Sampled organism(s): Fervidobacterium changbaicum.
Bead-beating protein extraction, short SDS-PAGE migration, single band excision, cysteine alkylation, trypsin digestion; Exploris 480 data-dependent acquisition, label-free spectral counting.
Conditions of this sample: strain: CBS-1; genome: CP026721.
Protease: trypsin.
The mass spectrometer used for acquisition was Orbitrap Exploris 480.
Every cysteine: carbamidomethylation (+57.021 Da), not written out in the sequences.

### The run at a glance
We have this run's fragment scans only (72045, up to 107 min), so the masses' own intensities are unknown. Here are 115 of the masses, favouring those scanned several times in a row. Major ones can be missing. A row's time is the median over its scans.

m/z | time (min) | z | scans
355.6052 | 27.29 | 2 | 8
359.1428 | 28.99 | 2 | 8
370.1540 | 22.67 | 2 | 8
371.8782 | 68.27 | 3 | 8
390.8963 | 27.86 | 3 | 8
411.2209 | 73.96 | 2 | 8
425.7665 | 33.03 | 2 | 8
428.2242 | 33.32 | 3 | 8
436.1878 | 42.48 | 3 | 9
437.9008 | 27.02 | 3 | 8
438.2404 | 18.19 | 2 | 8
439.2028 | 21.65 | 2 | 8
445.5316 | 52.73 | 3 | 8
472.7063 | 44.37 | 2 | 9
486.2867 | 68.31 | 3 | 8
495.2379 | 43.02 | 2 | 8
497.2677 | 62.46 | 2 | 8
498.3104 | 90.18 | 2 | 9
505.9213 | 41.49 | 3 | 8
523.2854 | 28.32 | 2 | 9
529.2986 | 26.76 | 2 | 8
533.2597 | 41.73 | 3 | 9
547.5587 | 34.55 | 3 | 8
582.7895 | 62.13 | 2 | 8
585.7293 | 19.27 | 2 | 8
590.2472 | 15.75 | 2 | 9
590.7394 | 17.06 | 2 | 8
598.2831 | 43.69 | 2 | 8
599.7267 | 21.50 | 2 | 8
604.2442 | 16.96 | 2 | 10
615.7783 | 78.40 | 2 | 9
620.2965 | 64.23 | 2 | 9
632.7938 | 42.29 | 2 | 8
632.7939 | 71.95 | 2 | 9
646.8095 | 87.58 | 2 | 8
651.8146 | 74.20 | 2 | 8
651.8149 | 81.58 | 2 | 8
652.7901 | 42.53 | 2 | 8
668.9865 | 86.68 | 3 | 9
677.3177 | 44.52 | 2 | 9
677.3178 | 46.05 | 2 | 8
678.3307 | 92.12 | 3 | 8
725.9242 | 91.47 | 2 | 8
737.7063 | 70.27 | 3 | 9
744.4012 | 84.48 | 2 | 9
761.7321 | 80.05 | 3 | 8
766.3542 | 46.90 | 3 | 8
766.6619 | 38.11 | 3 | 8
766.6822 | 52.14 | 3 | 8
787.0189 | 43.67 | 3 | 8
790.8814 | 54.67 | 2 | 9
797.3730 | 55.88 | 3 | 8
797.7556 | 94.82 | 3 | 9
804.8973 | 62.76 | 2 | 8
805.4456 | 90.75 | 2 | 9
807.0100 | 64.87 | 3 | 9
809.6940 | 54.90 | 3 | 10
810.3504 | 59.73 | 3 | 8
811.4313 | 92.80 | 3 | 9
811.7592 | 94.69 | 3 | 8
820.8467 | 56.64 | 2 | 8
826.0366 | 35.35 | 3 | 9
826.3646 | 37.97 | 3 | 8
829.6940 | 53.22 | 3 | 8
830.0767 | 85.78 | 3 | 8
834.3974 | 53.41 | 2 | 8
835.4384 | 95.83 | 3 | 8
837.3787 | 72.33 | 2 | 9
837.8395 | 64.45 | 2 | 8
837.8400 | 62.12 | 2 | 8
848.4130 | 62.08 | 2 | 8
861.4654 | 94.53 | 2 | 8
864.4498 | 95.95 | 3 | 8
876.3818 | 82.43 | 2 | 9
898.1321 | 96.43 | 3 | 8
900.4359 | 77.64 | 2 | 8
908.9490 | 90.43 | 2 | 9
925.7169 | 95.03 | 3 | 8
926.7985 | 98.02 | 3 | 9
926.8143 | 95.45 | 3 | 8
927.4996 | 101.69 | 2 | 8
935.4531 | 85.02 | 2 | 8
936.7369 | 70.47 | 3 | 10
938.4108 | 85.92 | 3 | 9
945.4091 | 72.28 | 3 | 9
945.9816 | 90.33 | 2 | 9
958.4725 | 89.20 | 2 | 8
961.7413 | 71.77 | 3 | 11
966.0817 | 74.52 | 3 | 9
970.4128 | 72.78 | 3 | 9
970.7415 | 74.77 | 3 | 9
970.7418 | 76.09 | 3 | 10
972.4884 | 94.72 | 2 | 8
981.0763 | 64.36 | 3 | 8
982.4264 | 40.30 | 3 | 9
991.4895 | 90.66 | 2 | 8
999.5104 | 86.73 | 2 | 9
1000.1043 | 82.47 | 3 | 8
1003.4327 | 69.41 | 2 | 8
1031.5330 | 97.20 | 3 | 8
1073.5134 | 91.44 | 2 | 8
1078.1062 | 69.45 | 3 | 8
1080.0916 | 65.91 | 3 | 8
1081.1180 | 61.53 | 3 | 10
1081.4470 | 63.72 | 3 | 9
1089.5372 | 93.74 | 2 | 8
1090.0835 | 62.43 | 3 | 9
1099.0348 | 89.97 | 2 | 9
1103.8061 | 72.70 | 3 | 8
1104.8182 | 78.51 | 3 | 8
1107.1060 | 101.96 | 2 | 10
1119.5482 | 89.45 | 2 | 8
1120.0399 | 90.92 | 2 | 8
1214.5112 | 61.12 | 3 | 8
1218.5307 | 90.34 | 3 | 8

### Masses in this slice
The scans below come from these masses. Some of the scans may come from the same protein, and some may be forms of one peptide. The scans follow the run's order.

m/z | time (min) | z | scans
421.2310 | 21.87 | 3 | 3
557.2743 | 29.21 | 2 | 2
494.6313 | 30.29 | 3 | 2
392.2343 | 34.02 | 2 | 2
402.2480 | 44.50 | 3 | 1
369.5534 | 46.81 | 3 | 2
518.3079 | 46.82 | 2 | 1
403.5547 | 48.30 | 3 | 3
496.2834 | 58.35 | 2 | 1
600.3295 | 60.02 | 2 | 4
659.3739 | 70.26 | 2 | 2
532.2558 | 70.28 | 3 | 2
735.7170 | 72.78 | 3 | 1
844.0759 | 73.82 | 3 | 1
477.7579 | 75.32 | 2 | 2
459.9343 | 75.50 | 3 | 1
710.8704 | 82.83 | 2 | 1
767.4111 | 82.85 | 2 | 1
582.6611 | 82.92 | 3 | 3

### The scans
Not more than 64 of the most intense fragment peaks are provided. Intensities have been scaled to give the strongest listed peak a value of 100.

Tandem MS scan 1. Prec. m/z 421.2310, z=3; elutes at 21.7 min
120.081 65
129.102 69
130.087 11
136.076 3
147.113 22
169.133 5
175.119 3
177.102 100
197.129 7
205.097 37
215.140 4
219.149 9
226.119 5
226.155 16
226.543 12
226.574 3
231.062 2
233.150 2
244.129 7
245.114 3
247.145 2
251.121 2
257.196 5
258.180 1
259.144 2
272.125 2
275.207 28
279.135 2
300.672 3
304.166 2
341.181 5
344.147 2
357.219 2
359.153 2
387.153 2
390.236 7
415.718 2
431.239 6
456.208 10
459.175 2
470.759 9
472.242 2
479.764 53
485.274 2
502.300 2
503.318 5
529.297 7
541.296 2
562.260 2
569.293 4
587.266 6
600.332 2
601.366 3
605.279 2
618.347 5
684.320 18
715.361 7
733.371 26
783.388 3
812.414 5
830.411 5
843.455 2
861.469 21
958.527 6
Annotated peaks: y1 = 147.113, y2 = 275.207, y3 = 390.236, y4 = 503.318, y5 = 618.347, y6 = 733.371, y7 = 861.469, y7++ = 431.239, y8 = 958.527, y8++ = 479.764, y9++ = 529.297, b2 = 205.097, b3 = 304.166, y1-H2O = 129.102, y1-NH3 = 130.087, y2-H2O = 257.196, y2-NH3 = 258.180, y5-H2O = 600.332, y5-H2O++ = 300.672, y6-H2O = 715.361, y7-H2O = 843.455, y8-H2O++ = 470.759, a2 = 177.102, internal-VP-CO = 169.133, internal-VP = 197.129, internal-FV-CO = 219.149, internal-PK = 226.155, internal-DD = 231.062, internal-KD = 244.129, internal-FV = 247.145, internal-PKD = 341.181, internal-DDI = 344.147, internal-PKDD = 456.208, internal-DDID = 459.175, internal-KDDI = 472.242, internal-PKDDI = 569.293, internal-PKDDID = 684.320, imm(F) = 120.081
First choice: GFVPKDDIDKK (prob. 99%)
From: Peptide ABC transporter ATP-binding protein (CBS1_10015, A0ABX5QU85)

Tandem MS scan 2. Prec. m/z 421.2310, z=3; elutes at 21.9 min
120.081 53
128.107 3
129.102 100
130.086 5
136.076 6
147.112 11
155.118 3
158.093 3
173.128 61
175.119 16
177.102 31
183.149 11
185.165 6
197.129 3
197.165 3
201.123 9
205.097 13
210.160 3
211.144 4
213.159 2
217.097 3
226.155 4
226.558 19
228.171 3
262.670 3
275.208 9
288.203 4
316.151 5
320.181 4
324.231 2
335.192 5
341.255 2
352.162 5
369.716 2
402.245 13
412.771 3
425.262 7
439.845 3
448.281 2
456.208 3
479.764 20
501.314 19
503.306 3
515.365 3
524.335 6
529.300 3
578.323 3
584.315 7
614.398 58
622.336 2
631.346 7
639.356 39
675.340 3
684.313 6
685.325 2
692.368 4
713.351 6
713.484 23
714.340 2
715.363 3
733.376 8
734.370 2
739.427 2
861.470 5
Same precursor as scan 1 and at about the same time. The peaks in common include scan 1's b2, y1, y2, y6, y7, y8++ and y9++.
Annotated peaks: y1 = 147.112, y2 = 275.208, y6 = 733.376, y7 = 861.470, y8++ = 479.764, y8+++ = 320.181, y9++ = 529.300, b2 = 205.097, y1-H2O = 129.102, y1-NH3 = 130.086, y6-H2O = 715.363, a2 = 177.102, prec++ = 631.346, internal-PKDD = 456.208, imm(F) = 120.081
First choice: GFVPKDDIDKK (prob. 99%)
From: Peptide ABC transporter ATP-binding protein (CBS1_10015, A0ABX5QU85)
Likely co-fragmented peptide: TVDVHIR (2+, m/z 420.24): y1 = 175.119, b2 = 201.123, y2 = 288.203, b3 = 316.151, y3 = 425.262, y4 = 524.335, y5 = 639.356

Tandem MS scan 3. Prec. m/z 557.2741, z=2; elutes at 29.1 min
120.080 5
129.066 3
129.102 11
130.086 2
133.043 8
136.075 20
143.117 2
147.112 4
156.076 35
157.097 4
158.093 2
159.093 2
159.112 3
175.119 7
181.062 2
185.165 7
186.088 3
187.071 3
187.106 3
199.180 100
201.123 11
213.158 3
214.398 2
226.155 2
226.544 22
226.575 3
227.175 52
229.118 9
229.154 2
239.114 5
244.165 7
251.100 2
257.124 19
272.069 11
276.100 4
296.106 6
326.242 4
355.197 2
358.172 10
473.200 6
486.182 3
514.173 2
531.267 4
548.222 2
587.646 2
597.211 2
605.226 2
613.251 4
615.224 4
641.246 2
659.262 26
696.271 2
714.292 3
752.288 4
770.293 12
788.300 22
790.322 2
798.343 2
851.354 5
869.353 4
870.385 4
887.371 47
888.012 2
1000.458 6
Annotated peaks: y1 = 156.076, y2 = 257.124, y3 = 358.172, y4 = 473.200, y6 = 659.262, y7 = 788.300, y8 = 887.371, y9 = 1000.458, b2 = 227.175, b3 = 326.242, y2-H2O = 239.114, y6-H2O = 641.246, y7-H2O = 770.293, a2 = 199.180, internal-IV-CO = 185.165, internal-EG = 187.071, internal-VE-CO = 201.123, internal-IV = 213.158, internal-VE = 229.118
First choice: IIVEGEDTTH (prob. 99%)
From: Peptide ABC transporter ATP-binding protein (CBS1_10015, A0ABX5QU85)

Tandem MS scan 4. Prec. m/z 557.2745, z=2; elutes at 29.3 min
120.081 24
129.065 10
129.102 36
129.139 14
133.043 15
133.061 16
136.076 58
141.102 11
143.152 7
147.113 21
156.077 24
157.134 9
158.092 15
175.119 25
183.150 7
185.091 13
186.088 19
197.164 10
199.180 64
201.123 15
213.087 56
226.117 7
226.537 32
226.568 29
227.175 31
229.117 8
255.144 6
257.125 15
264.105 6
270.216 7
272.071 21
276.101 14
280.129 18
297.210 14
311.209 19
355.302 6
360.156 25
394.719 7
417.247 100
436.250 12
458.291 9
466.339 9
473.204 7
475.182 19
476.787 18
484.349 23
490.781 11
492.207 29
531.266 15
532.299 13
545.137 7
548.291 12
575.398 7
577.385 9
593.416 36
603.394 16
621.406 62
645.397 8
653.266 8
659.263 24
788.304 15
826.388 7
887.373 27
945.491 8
Same precursor as scan 3 and at about the same time. The peaks in common include scan 3's b2, y1, y2, y4, y6, y7 and y8.
Annotated peaks: y1 = 156.077, y2 = 257.125, y4 = 473.204, y6 = 659.263, y7 = 788.304, y8 = 887.373, b2 = 227.175, a2 = 199.180
First choice: IIVEGEDTTH (prob. 90%)
From: Peptide ABC transporter ATP-binding protein (CBS1_10015, A0ABX5QU85)

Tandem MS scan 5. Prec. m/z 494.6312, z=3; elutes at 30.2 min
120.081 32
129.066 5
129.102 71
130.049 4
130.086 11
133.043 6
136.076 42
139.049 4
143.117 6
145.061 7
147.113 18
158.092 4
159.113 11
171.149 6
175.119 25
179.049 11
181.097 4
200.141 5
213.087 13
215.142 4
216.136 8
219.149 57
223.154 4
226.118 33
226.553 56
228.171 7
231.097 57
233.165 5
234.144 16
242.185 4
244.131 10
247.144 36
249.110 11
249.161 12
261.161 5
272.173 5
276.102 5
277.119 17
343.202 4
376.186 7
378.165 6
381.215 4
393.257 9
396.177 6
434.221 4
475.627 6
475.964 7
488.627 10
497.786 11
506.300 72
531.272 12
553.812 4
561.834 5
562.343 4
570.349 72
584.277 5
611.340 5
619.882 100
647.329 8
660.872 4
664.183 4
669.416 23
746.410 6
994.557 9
Annotated peaks: y1 = 175.119, y6++ = 393.257, y8++ = 506.300, y9++ = 570.349, y10++ = 619.882, y11++ = 669.416, y12+++ = 475.627, b2 = 145.061, b3 = 244.131, b4 = 343.202, y1-NH3 = 158.092, y8-NH3 = 994.557, y8-NH3++ = 497.786, y9-NH3++ = 561.834, b3-H2O = 226.118, a3 = 216.136, prec-H2O+++ = 488.627, y12+++ M+1 = 475.964
First choice: GSVVKPEREVLLR (prob. 99%)
From: Peptide ABC transporter ATP-binding protein (CBS1_10015, A0ABX5QU85)

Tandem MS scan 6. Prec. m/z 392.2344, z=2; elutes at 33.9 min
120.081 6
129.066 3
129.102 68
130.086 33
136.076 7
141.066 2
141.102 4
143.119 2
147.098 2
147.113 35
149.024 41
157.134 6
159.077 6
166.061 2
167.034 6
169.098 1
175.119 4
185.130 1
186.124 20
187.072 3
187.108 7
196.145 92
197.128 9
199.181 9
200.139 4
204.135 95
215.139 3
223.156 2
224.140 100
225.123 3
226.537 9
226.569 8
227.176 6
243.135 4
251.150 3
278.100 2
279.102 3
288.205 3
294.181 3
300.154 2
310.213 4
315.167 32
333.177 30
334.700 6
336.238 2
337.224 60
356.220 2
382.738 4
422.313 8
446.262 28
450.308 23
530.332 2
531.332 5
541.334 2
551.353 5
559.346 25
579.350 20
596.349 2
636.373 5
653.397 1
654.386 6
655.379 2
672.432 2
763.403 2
Annotated peaks: y1 = 147.113, y2 = 204.135, y3 = 333.177, y4 = 446.262, y5 = 559.346, y6 = 672.432, b2 = 225.123, y1-H2O = 129.102, y1-NH3 = 130.086, y2-H2O = 186.124, y2-NH3 = 187.108, y3-H2O = 315.167, y5-H2O = 541.334, a2 = 197.128, a3 = 310.213, internal-IEG = 300.154, internal-IIE = 356.220
First choice: [Gln->pyro-Glu]-QLIIEGK (prob. 80%); alternatively [Gln->pyro-Glu]-QLLIEGK (prob. 15%)
I/L variants: identical fragment masses.
From: BMP family ABC transporter substrate-binding protein (CBS1_08005, A0ABX5QT34)

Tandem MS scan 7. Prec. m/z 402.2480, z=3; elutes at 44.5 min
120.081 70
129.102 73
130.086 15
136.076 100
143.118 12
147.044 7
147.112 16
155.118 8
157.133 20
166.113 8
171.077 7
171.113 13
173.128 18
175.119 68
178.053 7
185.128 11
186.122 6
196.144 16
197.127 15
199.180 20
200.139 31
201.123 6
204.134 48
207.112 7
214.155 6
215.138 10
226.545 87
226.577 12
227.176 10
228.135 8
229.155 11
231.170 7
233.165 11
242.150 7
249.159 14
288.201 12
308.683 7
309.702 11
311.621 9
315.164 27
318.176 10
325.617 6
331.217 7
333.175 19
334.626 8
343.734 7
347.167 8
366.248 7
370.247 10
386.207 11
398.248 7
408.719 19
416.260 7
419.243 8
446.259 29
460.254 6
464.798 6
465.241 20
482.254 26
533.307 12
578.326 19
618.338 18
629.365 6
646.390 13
Annotated peaks: y1 = 147.112, y2 = 204.134, y3 = 333.175, y4 = 446.259, y8++ = 464.798, b4 = 533.307, b5 = 646.390, y1-H2O = 129.102, y1-NH3 = 130.086, y2-H2O = 186.122, y3-H2O = 315.164, b5-NH3 = 629.365, a2 = 249.159, imm(Y) = 136.076
First choice: YLKQLIIEGK (prob. 99%)
From: BMP family ABC transporter substrate-binding protein (CBS1_08005, A0ABX5QT34)

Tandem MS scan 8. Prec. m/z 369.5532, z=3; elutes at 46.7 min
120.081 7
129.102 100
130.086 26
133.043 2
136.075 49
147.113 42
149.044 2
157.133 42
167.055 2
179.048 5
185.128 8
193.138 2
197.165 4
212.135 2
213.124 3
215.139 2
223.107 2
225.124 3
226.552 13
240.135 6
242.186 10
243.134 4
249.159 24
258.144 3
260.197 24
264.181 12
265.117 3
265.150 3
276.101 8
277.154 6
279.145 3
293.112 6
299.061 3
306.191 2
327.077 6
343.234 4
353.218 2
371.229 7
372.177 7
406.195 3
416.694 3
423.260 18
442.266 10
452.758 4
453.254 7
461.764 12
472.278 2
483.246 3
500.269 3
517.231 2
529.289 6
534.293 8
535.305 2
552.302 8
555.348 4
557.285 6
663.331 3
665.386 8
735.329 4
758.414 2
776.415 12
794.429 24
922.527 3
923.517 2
Annotated peaks: y1 = 147.113, y2 = 260.197, y3 = 423.260, y3++ = 212.135, y4 = 552.302, y5 = 665.386, y6 = 794.429, y7 = 922.527, y7++ = 461.764, b2 = 185.128, b4 = 442.266, b5 = 555.348, y1-H2O = 129.102, y1-NH3 = 130.086, y2-H2O = 242.186, y4-H2O = 534.293, y6-H2O = 776.415, y7-H2O++ = 452.758, y7-NH3++ = 453.254, b4-NH3++ = 213.124, a2 = 157.133, internal-EL-CO = 215.139, internal-EL-H2O = 225.124, internal-KE-H2O = 240.135, internal-EL = 243.134, internal-YL-CO = 249.159, internal-KE = 258.144, internal-EY-CO = 265.117, internal-YL = 277.154, internal-EY = 293.112, internal-LKE-H2O = 353.218, internal-LKE = 371.229, internal-ELE = 372.177, internal-LEY = 406.195, internal-KELE = 500.269, imm(Y) = 136.075
First choice: ALKELEYLK (prob. 99%)
From: BMP family ABC transporter substrate-binding protein (CBS1_08005, A0ABX5QT34)

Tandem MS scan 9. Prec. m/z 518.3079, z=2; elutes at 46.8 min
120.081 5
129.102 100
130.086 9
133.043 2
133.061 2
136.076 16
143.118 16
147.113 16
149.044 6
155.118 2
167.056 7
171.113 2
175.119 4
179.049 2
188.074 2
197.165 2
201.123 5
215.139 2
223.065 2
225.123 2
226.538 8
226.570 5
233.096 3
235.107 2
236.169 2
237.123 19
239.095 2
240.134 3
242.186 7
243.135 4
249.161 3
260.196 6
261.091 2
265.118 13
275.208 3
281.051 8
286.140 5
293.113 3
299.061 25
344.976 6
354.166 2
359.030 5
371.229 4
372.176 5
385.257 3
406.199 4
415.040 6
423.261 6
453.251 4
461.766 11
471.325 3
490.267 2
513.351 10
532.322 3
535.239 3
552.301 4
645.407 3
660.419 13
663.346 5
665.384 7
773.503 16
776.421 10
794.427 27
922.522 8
Against scan 8, the neutral mass is about 71.04 Da lighter. Recurring here: scan 8's y1, y2, y3, y4, y5, y6, y7 and y7++. Shifted by that mass: scan 8's b4 to 371.229 (b3 here).
Annotated peaks: y1 = 147.113, y2 = 260.196, y3 = 423.261, y4 = 552.301, y5 = 665.384, y6 = 794.427, y7 = 922.522, y7++ = 461.766, b2 = 242.186, b3 = 371.229, b6 = 776.421, y1-H2O = 129.102, y1-NH3 = 130.086, y7-NH3++ = 453.251, internal-ELE-H2O = 354.166, internal-ELE = 372.176, internal-LEY = 406.199, internal-ELEY = 535.239, imm(Y) = 136.076
First choice: LKELEYLK (prob. 99%)
From: BMP family ABC transporter substrate-binding protein (CBS1_08005, A0ABX5QT34)

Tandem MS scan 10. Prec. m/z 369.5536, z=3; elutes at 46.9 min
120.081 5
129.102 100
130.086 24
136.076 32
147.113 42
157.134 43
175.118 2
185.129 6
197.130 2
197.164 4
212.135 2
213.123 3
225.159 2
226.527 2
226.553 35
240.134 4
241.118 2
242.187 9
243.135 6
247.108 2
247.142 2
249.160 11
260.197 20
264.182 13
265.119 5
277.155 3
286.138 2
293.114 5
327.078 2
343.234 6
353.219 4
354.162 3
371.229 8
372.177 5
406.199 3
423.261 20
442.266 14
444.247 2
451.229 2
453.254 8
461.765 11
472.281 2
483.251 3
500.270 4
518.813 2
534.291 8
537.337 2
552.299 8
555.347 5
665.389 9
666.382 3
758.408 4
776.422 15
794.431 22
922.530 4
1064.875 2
Same precursor as scan 8 and at about the same time. Recurring here: scan 8's y2, y3, y3++, y4, y5, y6, y7 and y7++.
Annotated peaks: y1 = 147.113, y2 = 260.197, y3 = 423.261, y3++ = 212.135, y4 = 552.299, y5 = 665.389, y6 = 794.431, y7 = 922.530, y7++ = 461.765, b2 = 185.129, b4 = 442.266, b5 = 555.347, y1-H2O = 129.102, y1-NH3 = 130.086, y2-H2O = 242.187, y4-H2O = 534.291, y6-H2O = 776.422, y7-NH3++ = 453.254, b4-NH3++ = 213.123, b5-H2O = 537.337, b6-H2O = 666.382, a2 = 157.134, internal-EL = 243.135, internal-YL-CO = 249.160, internal-EY-CO = 265.119, internal-YL = 277.155, internal-EY = 293.114, internal-LKE-H2O = 353.219, internal-LKE = 371.229, internal-ELE = 372.177, internal-LEY = 406.199, internal-KELE = 500.270, imm(Y) = 136.076
First choice: ALKELEYLK (prob. 99%)
From: BMP family ABC transporter substrate-binding protein (CBS1_08005, A0ABX5QT34)

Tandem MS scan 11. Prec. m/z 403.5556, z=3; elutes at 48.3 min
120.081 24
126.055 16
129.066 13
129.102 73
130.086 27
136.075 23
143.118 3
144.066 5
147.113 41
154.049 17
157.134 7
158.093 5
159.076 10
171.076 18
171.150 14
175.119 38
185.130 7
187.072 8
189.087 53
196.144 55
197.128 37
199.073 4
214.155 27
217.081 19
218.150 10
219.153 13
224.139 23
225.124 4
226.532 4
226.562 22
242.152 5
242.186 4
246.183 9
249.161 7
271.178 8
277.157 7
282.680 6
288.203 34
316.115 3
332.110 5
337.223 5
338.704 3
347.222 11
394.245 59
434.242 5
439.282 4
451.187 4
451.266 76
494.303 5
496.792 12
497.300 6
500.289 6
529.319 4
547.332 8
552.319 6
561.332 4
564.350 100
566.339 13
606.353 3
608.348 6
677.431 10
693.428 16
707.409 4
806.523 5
Annotated peaks: y1 = 147.113, y2 = 246.183, y3 = 347.222, y4 = 494.303, y6 = 693.428, y7 = 806.523, y8++ = 439.282, y9++ = 496.792, b2 = 217.081, b3 = 332.110, y1-H2O = 129.102, y1-NH3 = 130.086, y5-H2O = 547.332, y6-NH3++ = 338.704, y10-H2O++ = 552.319, b2-H2O = 199.073, a2 = 189.087, internal-EDA = 316.115, imm(F) = 120.081
First choice: SEDALKAFTVK (prob. 99%)
From: BMP family ABC transporter substrate-binding protein (CBS1_08005, A0ABX5QT34)

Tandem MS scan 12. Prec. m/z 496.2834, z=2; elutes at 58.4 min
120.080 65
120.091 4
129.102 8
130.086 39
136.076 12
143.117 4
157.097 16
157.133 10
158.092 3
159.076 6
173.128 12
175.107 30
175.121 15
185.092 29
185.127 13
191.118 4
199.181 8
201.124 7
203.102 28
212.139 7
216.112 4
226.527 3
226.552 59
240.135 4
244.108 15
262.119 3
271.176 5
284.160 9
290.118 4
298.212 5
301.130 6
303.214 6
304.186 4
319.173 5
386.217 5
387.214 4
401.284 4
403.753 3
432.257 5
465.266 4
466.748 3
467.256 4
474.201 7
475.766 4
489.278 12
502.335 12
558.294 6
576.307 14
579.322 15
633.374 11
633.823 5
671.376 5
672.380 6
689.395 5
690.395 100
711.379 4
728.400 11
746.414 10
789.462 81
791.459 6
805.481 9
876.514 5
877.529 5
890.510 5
Annotated peaks: y1 = 175.121, y3 = 401.284, y4 = 502.335, y5 = 633.374, y6 = 690.395, y7 = 789.462, y8 = 890.510, b2 = 203.102, y1-NH3 = 158.092, y2-NH3 = 271.176, y6-H2O = 672.380, b2-H2O = 185.092, b3-H2O = 284.160, a2 = 175.107, internal-VG-CO = 129.102, internal-VG = 157.097, internal-TV-CO = 173.128, internal-TV = 201.124, internal-GMT = 290.118
First choice: TTVGMTLLR (prob. 99%)
From: Peptide ABC transporter ATP-binding protein (CBS1_10015, A0ABX5QU85)

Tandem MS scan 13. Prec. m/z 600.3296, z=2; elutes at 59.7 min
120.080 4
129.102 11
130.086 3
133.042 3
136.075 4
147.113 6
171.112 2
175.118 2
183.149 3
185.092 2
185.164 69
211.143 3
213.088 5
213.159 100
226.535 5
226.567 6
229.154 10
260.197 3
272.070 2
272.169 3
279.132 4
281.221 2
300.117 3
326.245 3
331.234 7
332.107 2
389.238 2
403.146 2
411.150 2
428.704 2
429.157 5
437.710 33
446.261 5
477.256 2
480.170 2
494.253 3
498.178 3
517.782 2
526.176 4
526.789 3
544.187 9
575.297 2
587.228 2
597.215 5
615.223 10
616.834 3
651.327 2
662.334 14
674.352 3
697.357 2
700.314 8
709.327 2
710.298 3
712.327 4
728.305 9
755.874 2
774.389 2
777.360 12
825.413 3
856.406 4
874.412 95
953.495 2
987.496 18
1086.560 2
Annotated peaks: y1 = 147.113, y2 = 260.197, y3 = 331.234, y4 = 446.261, y5 = 575.297, y6 = 662.334, y7 = 777.360, y8 = 874.412, y8++ = 437.710, y9 = 987.496, y9++ = 494.253, y10 = 1086.560, b2 = 213.159, b3 = 326.245, y1-H2O = 129.102, y1-NH3 = 130.086, y8-H2O = 856.406, y8-H2O++ = 428.704, a2 = 185.164, internal-IP-CO = 183.149, internal-PD-CO = 185.092, internal-IP = 211.143, internal-PD = 213.088, internal-PDS = 300.117, internal-DSE = 332.107, internal-SEDA = 403.146, internal-PDSE = 429.157, internal-PDSED = 544.187, internal-PDSEDA = 615.223
First choice: IVIPDSEDALK (prob. 99%)
From: BMP family ABC transporter substrate-binding protein (CBS1_08005, A0ABX5QT34)

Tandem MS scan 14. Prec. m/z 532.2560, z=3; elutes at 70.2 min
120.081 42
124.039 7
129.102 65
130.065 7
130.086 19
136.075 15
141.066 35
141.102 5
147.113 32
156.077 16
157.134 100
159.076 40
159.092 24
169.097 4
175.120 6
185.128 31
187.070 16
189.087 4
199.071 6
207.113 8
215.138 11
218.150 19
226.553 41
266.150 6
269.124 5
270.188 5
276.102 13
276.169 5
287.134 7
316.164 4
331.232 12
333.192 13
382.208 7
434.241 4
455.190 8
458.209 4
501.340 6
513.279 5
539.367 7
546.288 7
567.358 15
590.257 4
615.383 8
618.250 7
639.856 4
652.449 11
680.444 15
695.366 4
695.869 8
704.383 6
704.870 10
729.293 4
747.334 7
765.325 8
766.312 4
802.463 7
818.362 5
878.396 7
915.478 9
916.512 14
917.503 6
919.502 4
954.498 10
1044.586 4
Annotated peaks: y1 = 147.113, y2 = 333.192, y3 = 434.241, y4++ = 266.150, y7 = 954.498, y8++ = 546.288, b2 = 187.070, y1-H2O = 129.102, y1-NH3 = 130.086, y2-NH3 = 316.164, y4-H2O = 513.279, a2 = 159.076, internal-DTTH = 455.190, imm(F) = 120.081, imm(Y) = 136.075, imm(W) = 159.092
First choice: GEDTTHYFLPTWK (prob. 99%)
From: Peptide ABC transporter ATP-binding protein (CBS1_10015, A0ABX5QU85)

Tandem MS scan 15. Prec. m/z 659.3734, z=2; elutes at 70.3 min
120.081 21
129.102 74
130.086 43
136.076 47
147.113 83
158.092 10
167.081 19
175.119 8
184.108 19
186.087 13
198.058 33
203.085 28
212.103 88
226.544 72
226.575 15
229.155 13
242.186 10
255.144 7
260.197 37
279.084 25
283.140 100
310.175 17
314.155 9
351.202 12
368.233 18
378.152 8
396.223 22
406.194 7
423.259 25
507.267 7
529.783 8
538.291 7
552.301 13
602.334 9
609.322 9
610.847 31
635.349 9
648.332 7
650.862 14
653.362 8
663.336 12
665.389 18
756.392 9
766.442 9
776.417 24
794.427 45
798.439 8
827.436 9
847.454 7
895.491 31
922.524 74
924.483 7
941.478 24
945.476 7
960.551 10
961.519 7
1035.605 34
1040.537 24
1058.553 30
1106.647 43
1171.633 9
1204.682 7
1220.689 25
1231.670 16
Against scan 10, the neutral mass is about 211.09 Da heavier. Shared peaks include scan 10's y1, y2, y3, y4, y5, y6 and y7. Shifted by that mass: scan 10's b2 to 396.223 (b4 here), b4 to 653.362 (b6 here), b5 to 766.442 (b7 here).
Annotated peaks: y1 = 147.113, y2 = 260.197, y3 = 423.259, y4 = 552.301, y5 = 665.389, y6 = 794.427, y7 = 922.524, y8 = 1035.605, y9 = 1106.647, y10 = 1220.689, y10++ = 610.847, b2 = 212.103, b3 = 283.140, b4 = 396.223, b6 = 653.362, b7 = 766.442, b8 = 895.491, b9 = 1058.553, b9++ = 529.783, b10 = 1171.633, y1-H2O = 129.102, y1-NH3 = 130.086, y2-H2O = 242.186, y6-H2O = 776.417, y10-NH3++ = 602.334, b6-H2O = 635.349, b9-H2O = 1040.537, a2 = 184.108, a3 = 255.144, prec-NH3++ = 650.862, internal-NA-CO = 158.092, internal-NA = 186.087, internal-LEY = 406.194, imm(Y) = 136.076
First choice: PNALKELEYLK (prob. 99%)
From: BMP family ABC transporter substrate-binding protein (CBS1_08005, A0ABX5QT34)

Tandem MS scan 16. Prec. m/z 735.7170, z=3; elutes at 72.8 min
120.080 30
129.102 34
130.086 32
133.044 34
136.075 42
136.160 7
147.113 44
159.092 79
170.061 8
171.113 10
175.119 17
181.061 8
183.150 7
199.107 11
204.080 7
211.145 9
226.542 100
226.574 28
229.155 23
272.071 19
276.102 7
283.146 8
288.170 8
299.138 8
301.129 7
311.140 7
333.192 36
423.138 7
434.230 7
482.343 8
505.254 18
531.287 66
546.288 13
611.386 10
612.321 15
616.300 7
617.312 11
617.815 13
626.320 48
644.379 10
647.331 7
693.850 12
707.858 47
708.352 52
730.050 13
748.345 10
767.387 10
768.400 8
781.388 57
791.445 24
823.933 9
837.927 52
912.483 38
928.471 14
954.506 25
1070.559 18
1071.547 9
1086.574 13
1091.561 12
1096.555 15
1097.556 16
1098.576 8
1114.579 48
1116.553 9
Against scan 14, the neutral mass is about 610.38 Da heavier. Shared peaks include scan 14's y1, y2, y7 and y8++.
Annotated peaks: y1 = 147.113, y2 = 333.192, y4 = 531.287, y5 = 644.379, y6 = 791.445, y7 = 954.506, y8 = 1091.561, y8++ = 546.288, y10++ = 647.331, b4 = 482.343, b5 = 611.386, b8 = 912.483, b10 = 1114.579, b11++ = 626.320, b12++ = 707.858, b13++ = 781.388, b14++ = 837.927, y1-H2O = 129.102, y1-NH3 = 130.086, b10-H2O = 1096.555, b10-NH3 = 1097.556, b11-H2O++ = 617.312, b11-NH3++ = 617.815, b16-NH3++ = 928.471, a10 = 1086.574, prec-NH3+++ = 730.050, internal-PT-CO = 171.113, internal-LP-CO = 183.150, internal-PT = 199.107, internal-LP = 211.145, internal-YF-CO = 283.146, internal-HY = 301.129, internal-YF = 311.140, imm(F) = 120.080, imm(Y) = 136.075, imm(W) = 159.092
First choice: RIIVEGEDTTHYFLPTWK (prob. 99%)
From: Peptide ABC transporter ATP-binding protein (CBS1_10015, A0ABX5QU85)

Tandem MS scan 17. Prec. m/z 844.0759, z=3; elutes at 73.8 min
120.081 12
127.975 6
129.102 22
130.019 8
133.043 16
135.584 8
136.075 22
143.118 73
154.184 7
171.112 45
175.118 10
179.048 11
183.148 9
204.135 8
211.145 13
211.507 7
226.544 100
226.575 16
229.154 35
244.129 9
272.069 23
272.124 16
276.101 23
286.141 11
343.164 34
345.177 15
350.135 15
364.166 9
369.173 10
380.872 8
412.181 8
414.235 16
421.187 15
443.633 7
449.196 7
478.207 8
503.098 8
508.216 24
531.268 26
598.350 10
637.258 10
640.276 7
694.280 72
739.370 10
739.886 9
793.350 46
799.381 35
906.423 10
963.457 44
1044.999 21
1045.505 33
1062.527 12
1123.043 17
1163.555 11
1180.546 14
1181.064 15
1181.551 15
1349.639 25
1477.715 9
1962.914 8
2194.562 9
Annotated peaks: y2 = 204.135, y3 = 364.166, y4 = 421.187, y5 = 508.216, y6 = 637.258, y7 = 694.280, y8 = 793.350, y9 = 906.423, y10 = 963.457, y11 = 1062.527, y12 = 1163.555, y14 = 1349.639, y15 = 1477.715, y15++ = 739.370, y20++ = 1044.999, y22++ = 1123.043, y23++ = 1180.546, b2 = 171.112, b3 = 286.141, b4 = 343.164, y1-H2O = 129.102, y11-NH3 = 1045.505, a2 = 143.118, internal-GVS = 244.129, internal-VDG = 272.124, internal-SFD = 350.135, imm(F) = 120.081, imm(C(cam)) = 133.043, imm(Y) = 136.075
First choice: AVDGVSFDVYKGETVGLVGESGCGK (prob. 99%)
From: Peptide ABC transporter ATP-binding protein (CBS1_10015, A0ABX5QU85)

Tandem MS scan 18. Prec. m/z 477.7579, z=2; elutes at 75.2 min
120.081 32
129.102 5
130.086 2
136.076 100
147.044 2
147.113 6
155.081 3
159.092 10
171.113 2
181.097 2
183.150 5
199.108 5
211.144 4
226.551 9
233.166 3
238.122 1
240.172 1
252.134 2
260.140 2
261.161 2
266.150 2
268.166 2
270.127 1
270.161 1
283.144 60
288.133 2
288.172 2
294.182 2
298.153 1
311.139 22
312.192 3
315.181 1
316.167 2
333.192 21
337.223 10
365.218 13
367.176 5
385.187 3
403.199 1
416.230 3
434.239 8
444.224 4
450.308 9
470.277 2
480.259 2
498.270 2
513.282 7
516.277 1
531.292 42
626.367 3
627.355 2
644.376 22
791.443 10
Against scan 14, this peptide measures about 640.24 Da lighter. Shared peaks include that scan's y1, y2, y3 and y4++.
Annotated peaks: y1 = 147.113, y2 = 333.192, y3 = 434.239, y4 = 531.292, y4++ = 266.150, y5 = 644.376, y6 = 791.443, b2 = 311.139, y1-H2O = 129.102, y1-NH3 = 130.086, y2-H2O = 315.181, y2-NH3 = 316.167, y3-H2O = 416.230, y4-H2O = 513.282, y5-H2O = 626.367, y5-NH3 = 627.355, a2 = 283.144, internal-PT-CO = 171.113, internal-PT-H2O = 181.097, internal-LP-CO = 183.150, internal-PT = 199.108, internal-LP = 211.144, internal-FL-CO = 233.166, internal-TW-CO = 260.140, internal-FL = 261.161, internal-TW = 288.133, internal-LPT-H2O = 294.182, internal-LPT = 312.192, internal-PTW-H2O = 367.176, internal-PTW = 385.187, internal-LPTW = 498.270, imm(F) = 120.081, imm(Y) = 136.076, imm(W) = 159.092
First choice: YFLPTWK (prob. 99%)
From: Peptide ABC transporter ATP-binding protein (CBS1_10015, A0ABX5QU85)

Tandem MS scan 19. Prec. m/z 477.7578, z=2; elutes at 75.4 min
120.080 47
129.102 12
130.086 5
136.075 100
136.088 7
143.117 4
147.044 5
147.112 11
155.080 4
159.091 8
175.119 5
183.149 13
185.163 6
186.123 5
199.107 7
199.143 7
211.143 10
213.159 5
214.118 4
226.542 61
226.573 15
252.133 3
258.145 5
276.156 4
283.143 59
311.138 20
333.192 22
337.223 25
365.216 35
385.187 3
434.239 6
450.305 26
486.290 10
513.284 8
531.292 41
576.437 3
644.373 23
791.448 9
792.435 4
Same precursor as scan 18 and at about the same time. Recurring here: that scan's b2, y1, y2, y3, y4, y5 and y6.
Annotated peaks: y1 = 147.112, y2 = 333.192, y3 = 434.239, y4 = 531.292, y5 = 644.373, y6 = 791.448, b2 = 311.138, y1-H2O = 129.102, y1-NH3 = 130.086, y4-H2O = 513.284, a2 = 283.143, internal-LP-CO = 183.149, internal-PT = 199.107, internal-LP = 211.143, internal-PTW = 385.187, imm(F) = 120.080, imm(Y) = 136.075, imm(W) = 159.091
First choice: YFLPTWK (prob. 99%)
From: Peptide ABC transporter ATP-binding protein (CBS1_10015, A0ABX5QU85)

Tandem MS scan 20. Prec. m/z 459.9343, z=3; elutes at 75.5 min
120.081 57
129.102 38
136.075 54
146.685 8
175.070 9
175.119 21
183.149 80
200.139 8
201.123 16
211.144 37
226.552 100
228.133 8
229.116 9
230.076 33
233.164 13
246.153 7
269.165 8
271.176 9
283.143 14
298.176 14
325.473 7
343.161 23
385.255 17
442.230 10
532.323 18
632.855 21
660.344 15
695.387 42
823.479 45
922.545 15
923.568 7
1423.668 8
Annotated peaks: y1 = 175.119, y3 = 385.255, y4 = 532.323, y5 = 695.387, y6 = 823.479, y7 = 922.545, y10++ = 632.855, b2 = 229.116, b3 = 343.161, y2-NH3 = 271.176, a2 = 201.123, internal-PI-CO = 183.149, internal-NL-CO = 200.139, internal-PI = 211.144, internal-NL = 228.133, internal-DN = 230.076, internal-DNLV = 442.230, imm(F) = 120.081, imm(Y) = 136.075
First choice: IDNLVKYFPIR (prob. 99%)
From: Peptide ABC transporter ATP-binding protein (CBS1_10015, A0ABX5QU85)

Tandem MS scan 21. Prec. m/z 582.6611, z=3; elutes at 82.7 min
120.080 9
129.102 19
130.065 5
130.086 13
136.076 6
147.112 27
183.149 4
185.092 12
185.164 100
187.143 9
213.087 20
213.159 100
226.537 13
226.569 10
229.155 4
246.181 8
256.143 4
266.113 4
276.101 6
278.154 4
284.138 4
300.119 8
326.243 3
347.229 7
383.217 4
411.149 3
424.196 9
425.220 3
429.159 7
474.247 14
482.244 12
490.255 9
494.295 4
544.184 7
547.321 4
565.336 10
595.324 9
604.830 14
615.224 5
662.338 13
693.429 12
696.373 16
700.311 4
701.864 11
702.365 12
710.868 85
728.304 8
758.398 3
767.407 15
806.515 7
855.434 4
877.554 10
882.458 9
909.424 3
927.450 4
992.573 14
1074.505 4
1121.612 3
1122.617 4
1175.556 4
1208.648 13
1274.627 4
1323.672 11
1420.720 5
Compared with scan 11, the neutral mass is about 537.32 Da heavier. The peaks in common include that scan's y1, y2, y3, y4, y6 and y7.
Annotated peaks: y1 = 147.112, y2 = 246.181, y3 = 347.229, y4 = 494.295, y5 = 565.336, y6 = 693.429, y7 = 806.515, y8 = 877.554, y9 = 992.573, y10 = 1121.612, y11 = 1208.648, y11++ = 604.830, y12 = 1323.672, y12++ = 662.338, y13 = 1420.720, y13++ = 710.868, y13+++ = 474.247, y14++ = 767.407, b2 = 213.159, b3 = 326.243, y1-H2O = 129.102, y1-NH3 = 130.086, y2-NH3 = 229.155, y5-H2O = 547.321, y13-H2O++ = 701.864, y13-NH3++ = 702.365, y14-H2O++ = 758.398, a2 = 185.164, internal-PD-CO = 185.092, internal-PD = 213.087, internal-PDS = 300.119, internal-PDSE = 429.159, internal-PDSED = 544.184, internal-PDSEDA = 615.224, imm(F) = 120.080, y10 M+1 = 1122.617
First choice: IVIPDSEDALKAFTVK (prob. 99%)
From: BMP family ABC transporter substrate-binding protein (CBS1_08005, A0ABX5QT34)

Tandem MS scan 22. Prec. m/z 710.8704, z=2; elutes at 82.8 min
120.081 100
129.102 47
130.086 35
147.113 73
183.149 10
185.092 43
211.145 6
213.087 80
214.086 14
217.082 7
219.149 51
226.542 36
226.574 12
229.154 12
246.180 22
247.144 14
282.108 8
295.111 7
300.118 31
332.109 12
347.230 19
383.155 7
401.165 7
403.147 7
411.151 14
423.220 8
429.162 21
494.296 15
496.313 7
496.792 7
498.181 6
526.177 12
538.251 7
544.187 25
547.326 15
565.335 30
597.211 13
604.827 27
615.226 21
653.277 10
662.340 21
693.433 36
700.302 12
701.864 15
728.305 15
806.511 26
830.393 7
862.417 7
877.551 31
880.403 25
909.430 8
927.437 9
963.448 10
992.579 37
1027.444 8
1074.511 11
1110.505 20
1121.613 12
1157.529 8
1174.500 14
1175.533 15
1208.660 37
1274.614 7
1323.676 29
Compared with scan 11, the neutral mass is about 212.08 Da heavier. Recurring here: scan 11's y1, y2, y3, y4, y6, y7 and y9++. Moved by the same mass: that scan's b2 to 429.162 (b4 here), b3 to 544.187 (b5 here).
Annotated peaks: y1 = 147.113, y2 = 246.180, y3 = 347.230, y4 = 494.296, y5 = 565.335, y6 = 693.433, y7 = 806.511, y8 = 877.551, y9 = 992.579, y9++ = 496.792, y10 = 1121.613, y11 = 1208.660, y11++ = 604.827, y12 = 1323.676, y12++ = 662.340, b2 = 213.087, b3 = 300.118, b4 = 429.162, b5 = 544.187, b6 = 615.226, b7 = 728.305, b9 = 927.437, b10 = 1074.511, b12 = 1274.614, y1-H2O = 129.102, y1-NH3 = 130.086, y2-NH3 = 229.154, y5-H2O = 547.326, b3-H2O = 282.108, b4-H2O = 411.151, b5-H2O = 526.177, b6-H2O = 597.211, b9-H2O = 909.430, b11-H2O = 1157.529, a2 = 185.092, a4 = 401.165, prec-H2O++ = 701.864, internal-SE = 217.082, internal-DSE = 332.109, internal-SEDA = 403.147, imm(F) = 120.081
First choice: PDSEDALKAFTVK (prob. 99%)
From: BMP family ABC transporter substrate-binding protein (CBS1_08005, A0ABX5QT34)

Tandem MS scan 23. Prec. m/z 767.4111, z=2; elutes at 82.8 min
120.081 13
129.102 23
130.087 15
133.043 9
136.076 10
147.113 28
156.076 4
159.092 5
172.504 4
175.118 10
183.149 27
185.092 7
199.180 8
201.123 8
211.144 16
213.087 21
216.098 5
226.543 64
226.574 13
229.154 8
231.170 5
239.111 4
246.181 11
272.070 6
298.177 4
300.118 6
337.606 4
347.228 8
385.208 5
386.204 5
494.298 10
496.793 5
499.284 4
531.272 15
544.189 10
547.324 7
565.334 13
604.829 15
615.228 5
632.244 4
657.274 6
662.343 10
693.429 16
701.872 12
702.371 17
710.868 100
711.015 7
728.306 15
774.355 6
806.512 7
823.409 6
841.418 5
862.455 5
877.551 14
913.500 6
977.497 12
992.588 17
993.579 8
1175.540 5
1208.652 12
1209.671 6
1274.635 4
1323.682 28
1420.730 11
Relative to scan 22, this peptide measures about 113.08 Da heavier. Recurring here: that scan's y6, y7, y8, y9++, y11, y11++, y12 and y12++. Shifted by that mass: that scan's b5 to 657.274 (b6 here), b6 to 728.306 (b7 here).
Annotated peaks: y1 = 147.113, y2 = 246.181, y3 = 347.228, y4 = 494.298, y5 = 565.334, y6 = 693.429, y7 = 806.512, y8 = 877.551, y9++ = 496.793, y11 = 1208.652, y11++ = 604.829, y12 = 1323.682, y12++ = 662.343, y13 = 1420.730, y13++ = 710.868, b2 = 211.144, b6 = 657.274, b7 = 728.306, y1-H2O = 129.102, y1-NH3 = 130.087, y2-NH3 = 229.154, y5-H2O = 547.324, a2 = 183.149, a3 = 298.177, internal-PD-CO = 185.092, internal-TV = 201.123, internal-PD = 213.087, internal-PDS = 300.118, internal-PDSED = 544.189, internal-PDSEDA = 615.228, imm(F) = 120.081
First choice: IPDSEDALKAFTVK (prob. 99%)
From: BMP family ABC transporter substrate-binding protein (CBS1_08005, A0ABX5QT34)

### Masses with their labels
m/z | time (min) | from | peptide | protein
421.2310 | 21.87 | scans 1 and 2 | GFVPKDDIDKK | Peptide ABC transporter ATP-binding protein (A0ABX5QU85)
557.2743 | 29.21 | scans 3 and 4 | IIVEGEDTTH | Peptide ABC transporter ATP-binding protein (A0ABX5QU85)
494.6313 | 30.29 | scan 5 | GSVVKPEREVLLR | Peptide ABC transporter ATP-binding protein (A0ABX5QU85)
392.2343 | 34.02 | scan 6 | [Gln->pyro-Glu]-QLIIEGK (I or L uncertain) | BMP family ABC transporter substrate-binding protein (A0ABX5QT34)
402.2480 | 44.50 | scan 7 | YLKQLIIEGK | BMP family ABC transporter substrate-binding protein (A0ABX5QT34)
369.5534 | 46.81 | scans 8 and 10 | ALKELEYLK | BMP family ABC transporter substrate-binding protein (A0ABX5QT34)
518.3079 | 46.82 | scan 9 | LKELEYLK | BMP family ABC transporter substrate-binding protein (A0ABX5QT34)
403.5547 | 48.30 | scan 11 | SEDALKAFTVK | BMP family ABC transporter substrate-binding protein (A0ABX5QT34)
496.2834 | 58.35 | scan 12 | TTVGMTLLR | Peptide ABC transporter ATP-binding protein (A0ABX5QU85)
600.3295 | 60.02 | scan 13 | IVIPDSEDALK | BMP family ABC transporter substrate-binding protein (A0ABX5QT34)
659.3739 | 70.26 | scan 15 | PNALKELEYLK | BMP family ABC transporter substrate-binding protein (A0ABX5QT34)
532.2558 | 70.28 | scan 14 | GEDTTHYFLPTWK | Peptide ABC transporter ATP-binding protein (A0ABX5QU85)
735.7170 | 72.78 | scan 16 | RIIVEGEDTTHYFLPTWK | Peptide ABC transporter ATP-binding protein (A0ABX5QU85)
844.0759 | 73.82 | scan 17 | AVDGVSFDVYKGETVGLVGESGCGK | Peptide ABC transporter ATP-binding protein (A0ABX5QU85)
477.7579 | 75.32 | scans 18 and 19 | YFLPTWK | Peptide ABC transporter ATP-binding protein (A0ABX5QU85)
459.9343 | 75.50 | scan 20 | IDNLVKYFPIR | Peptide ABC transporter ATP-binding protein (A0ABX5QU85)
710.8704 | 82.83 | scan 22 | PDSEDALKAFTVK | BMP family ABC transporter substrate-binding protein (A0ABX5QT34)
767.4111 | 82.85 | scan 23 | IPDSEDALKAFTVK | BMP family ABC transporter substrate-binding protein (A0ABX5QT34)
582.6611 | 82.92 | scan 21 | IVIPDSEDALKAFTVK | BMP family ABC transporter substrate-binding protein (A0ABX5QT34)

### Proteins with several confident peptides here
- Scans 1, 2, 3, 4, 5, 12, 14, 16, 17, 18, 19 and 20: 9 peptides of Peptide ABC transporter ATP-binding protein (CBS1_10015, A0ABX5QU85). These scans cover residues 12-35, 48-81, 89-106 and 123-133 of its 394 residues.
- Scans 6, 7, 8, 9, 10, 11, 13, 15, 21, 22 and 23: 10 peptides of BMP family ABC transporter substrate-binding protein (CBS1_08005, A0ABX5QT34). These scans cover residues 328-361 of its 367 residues.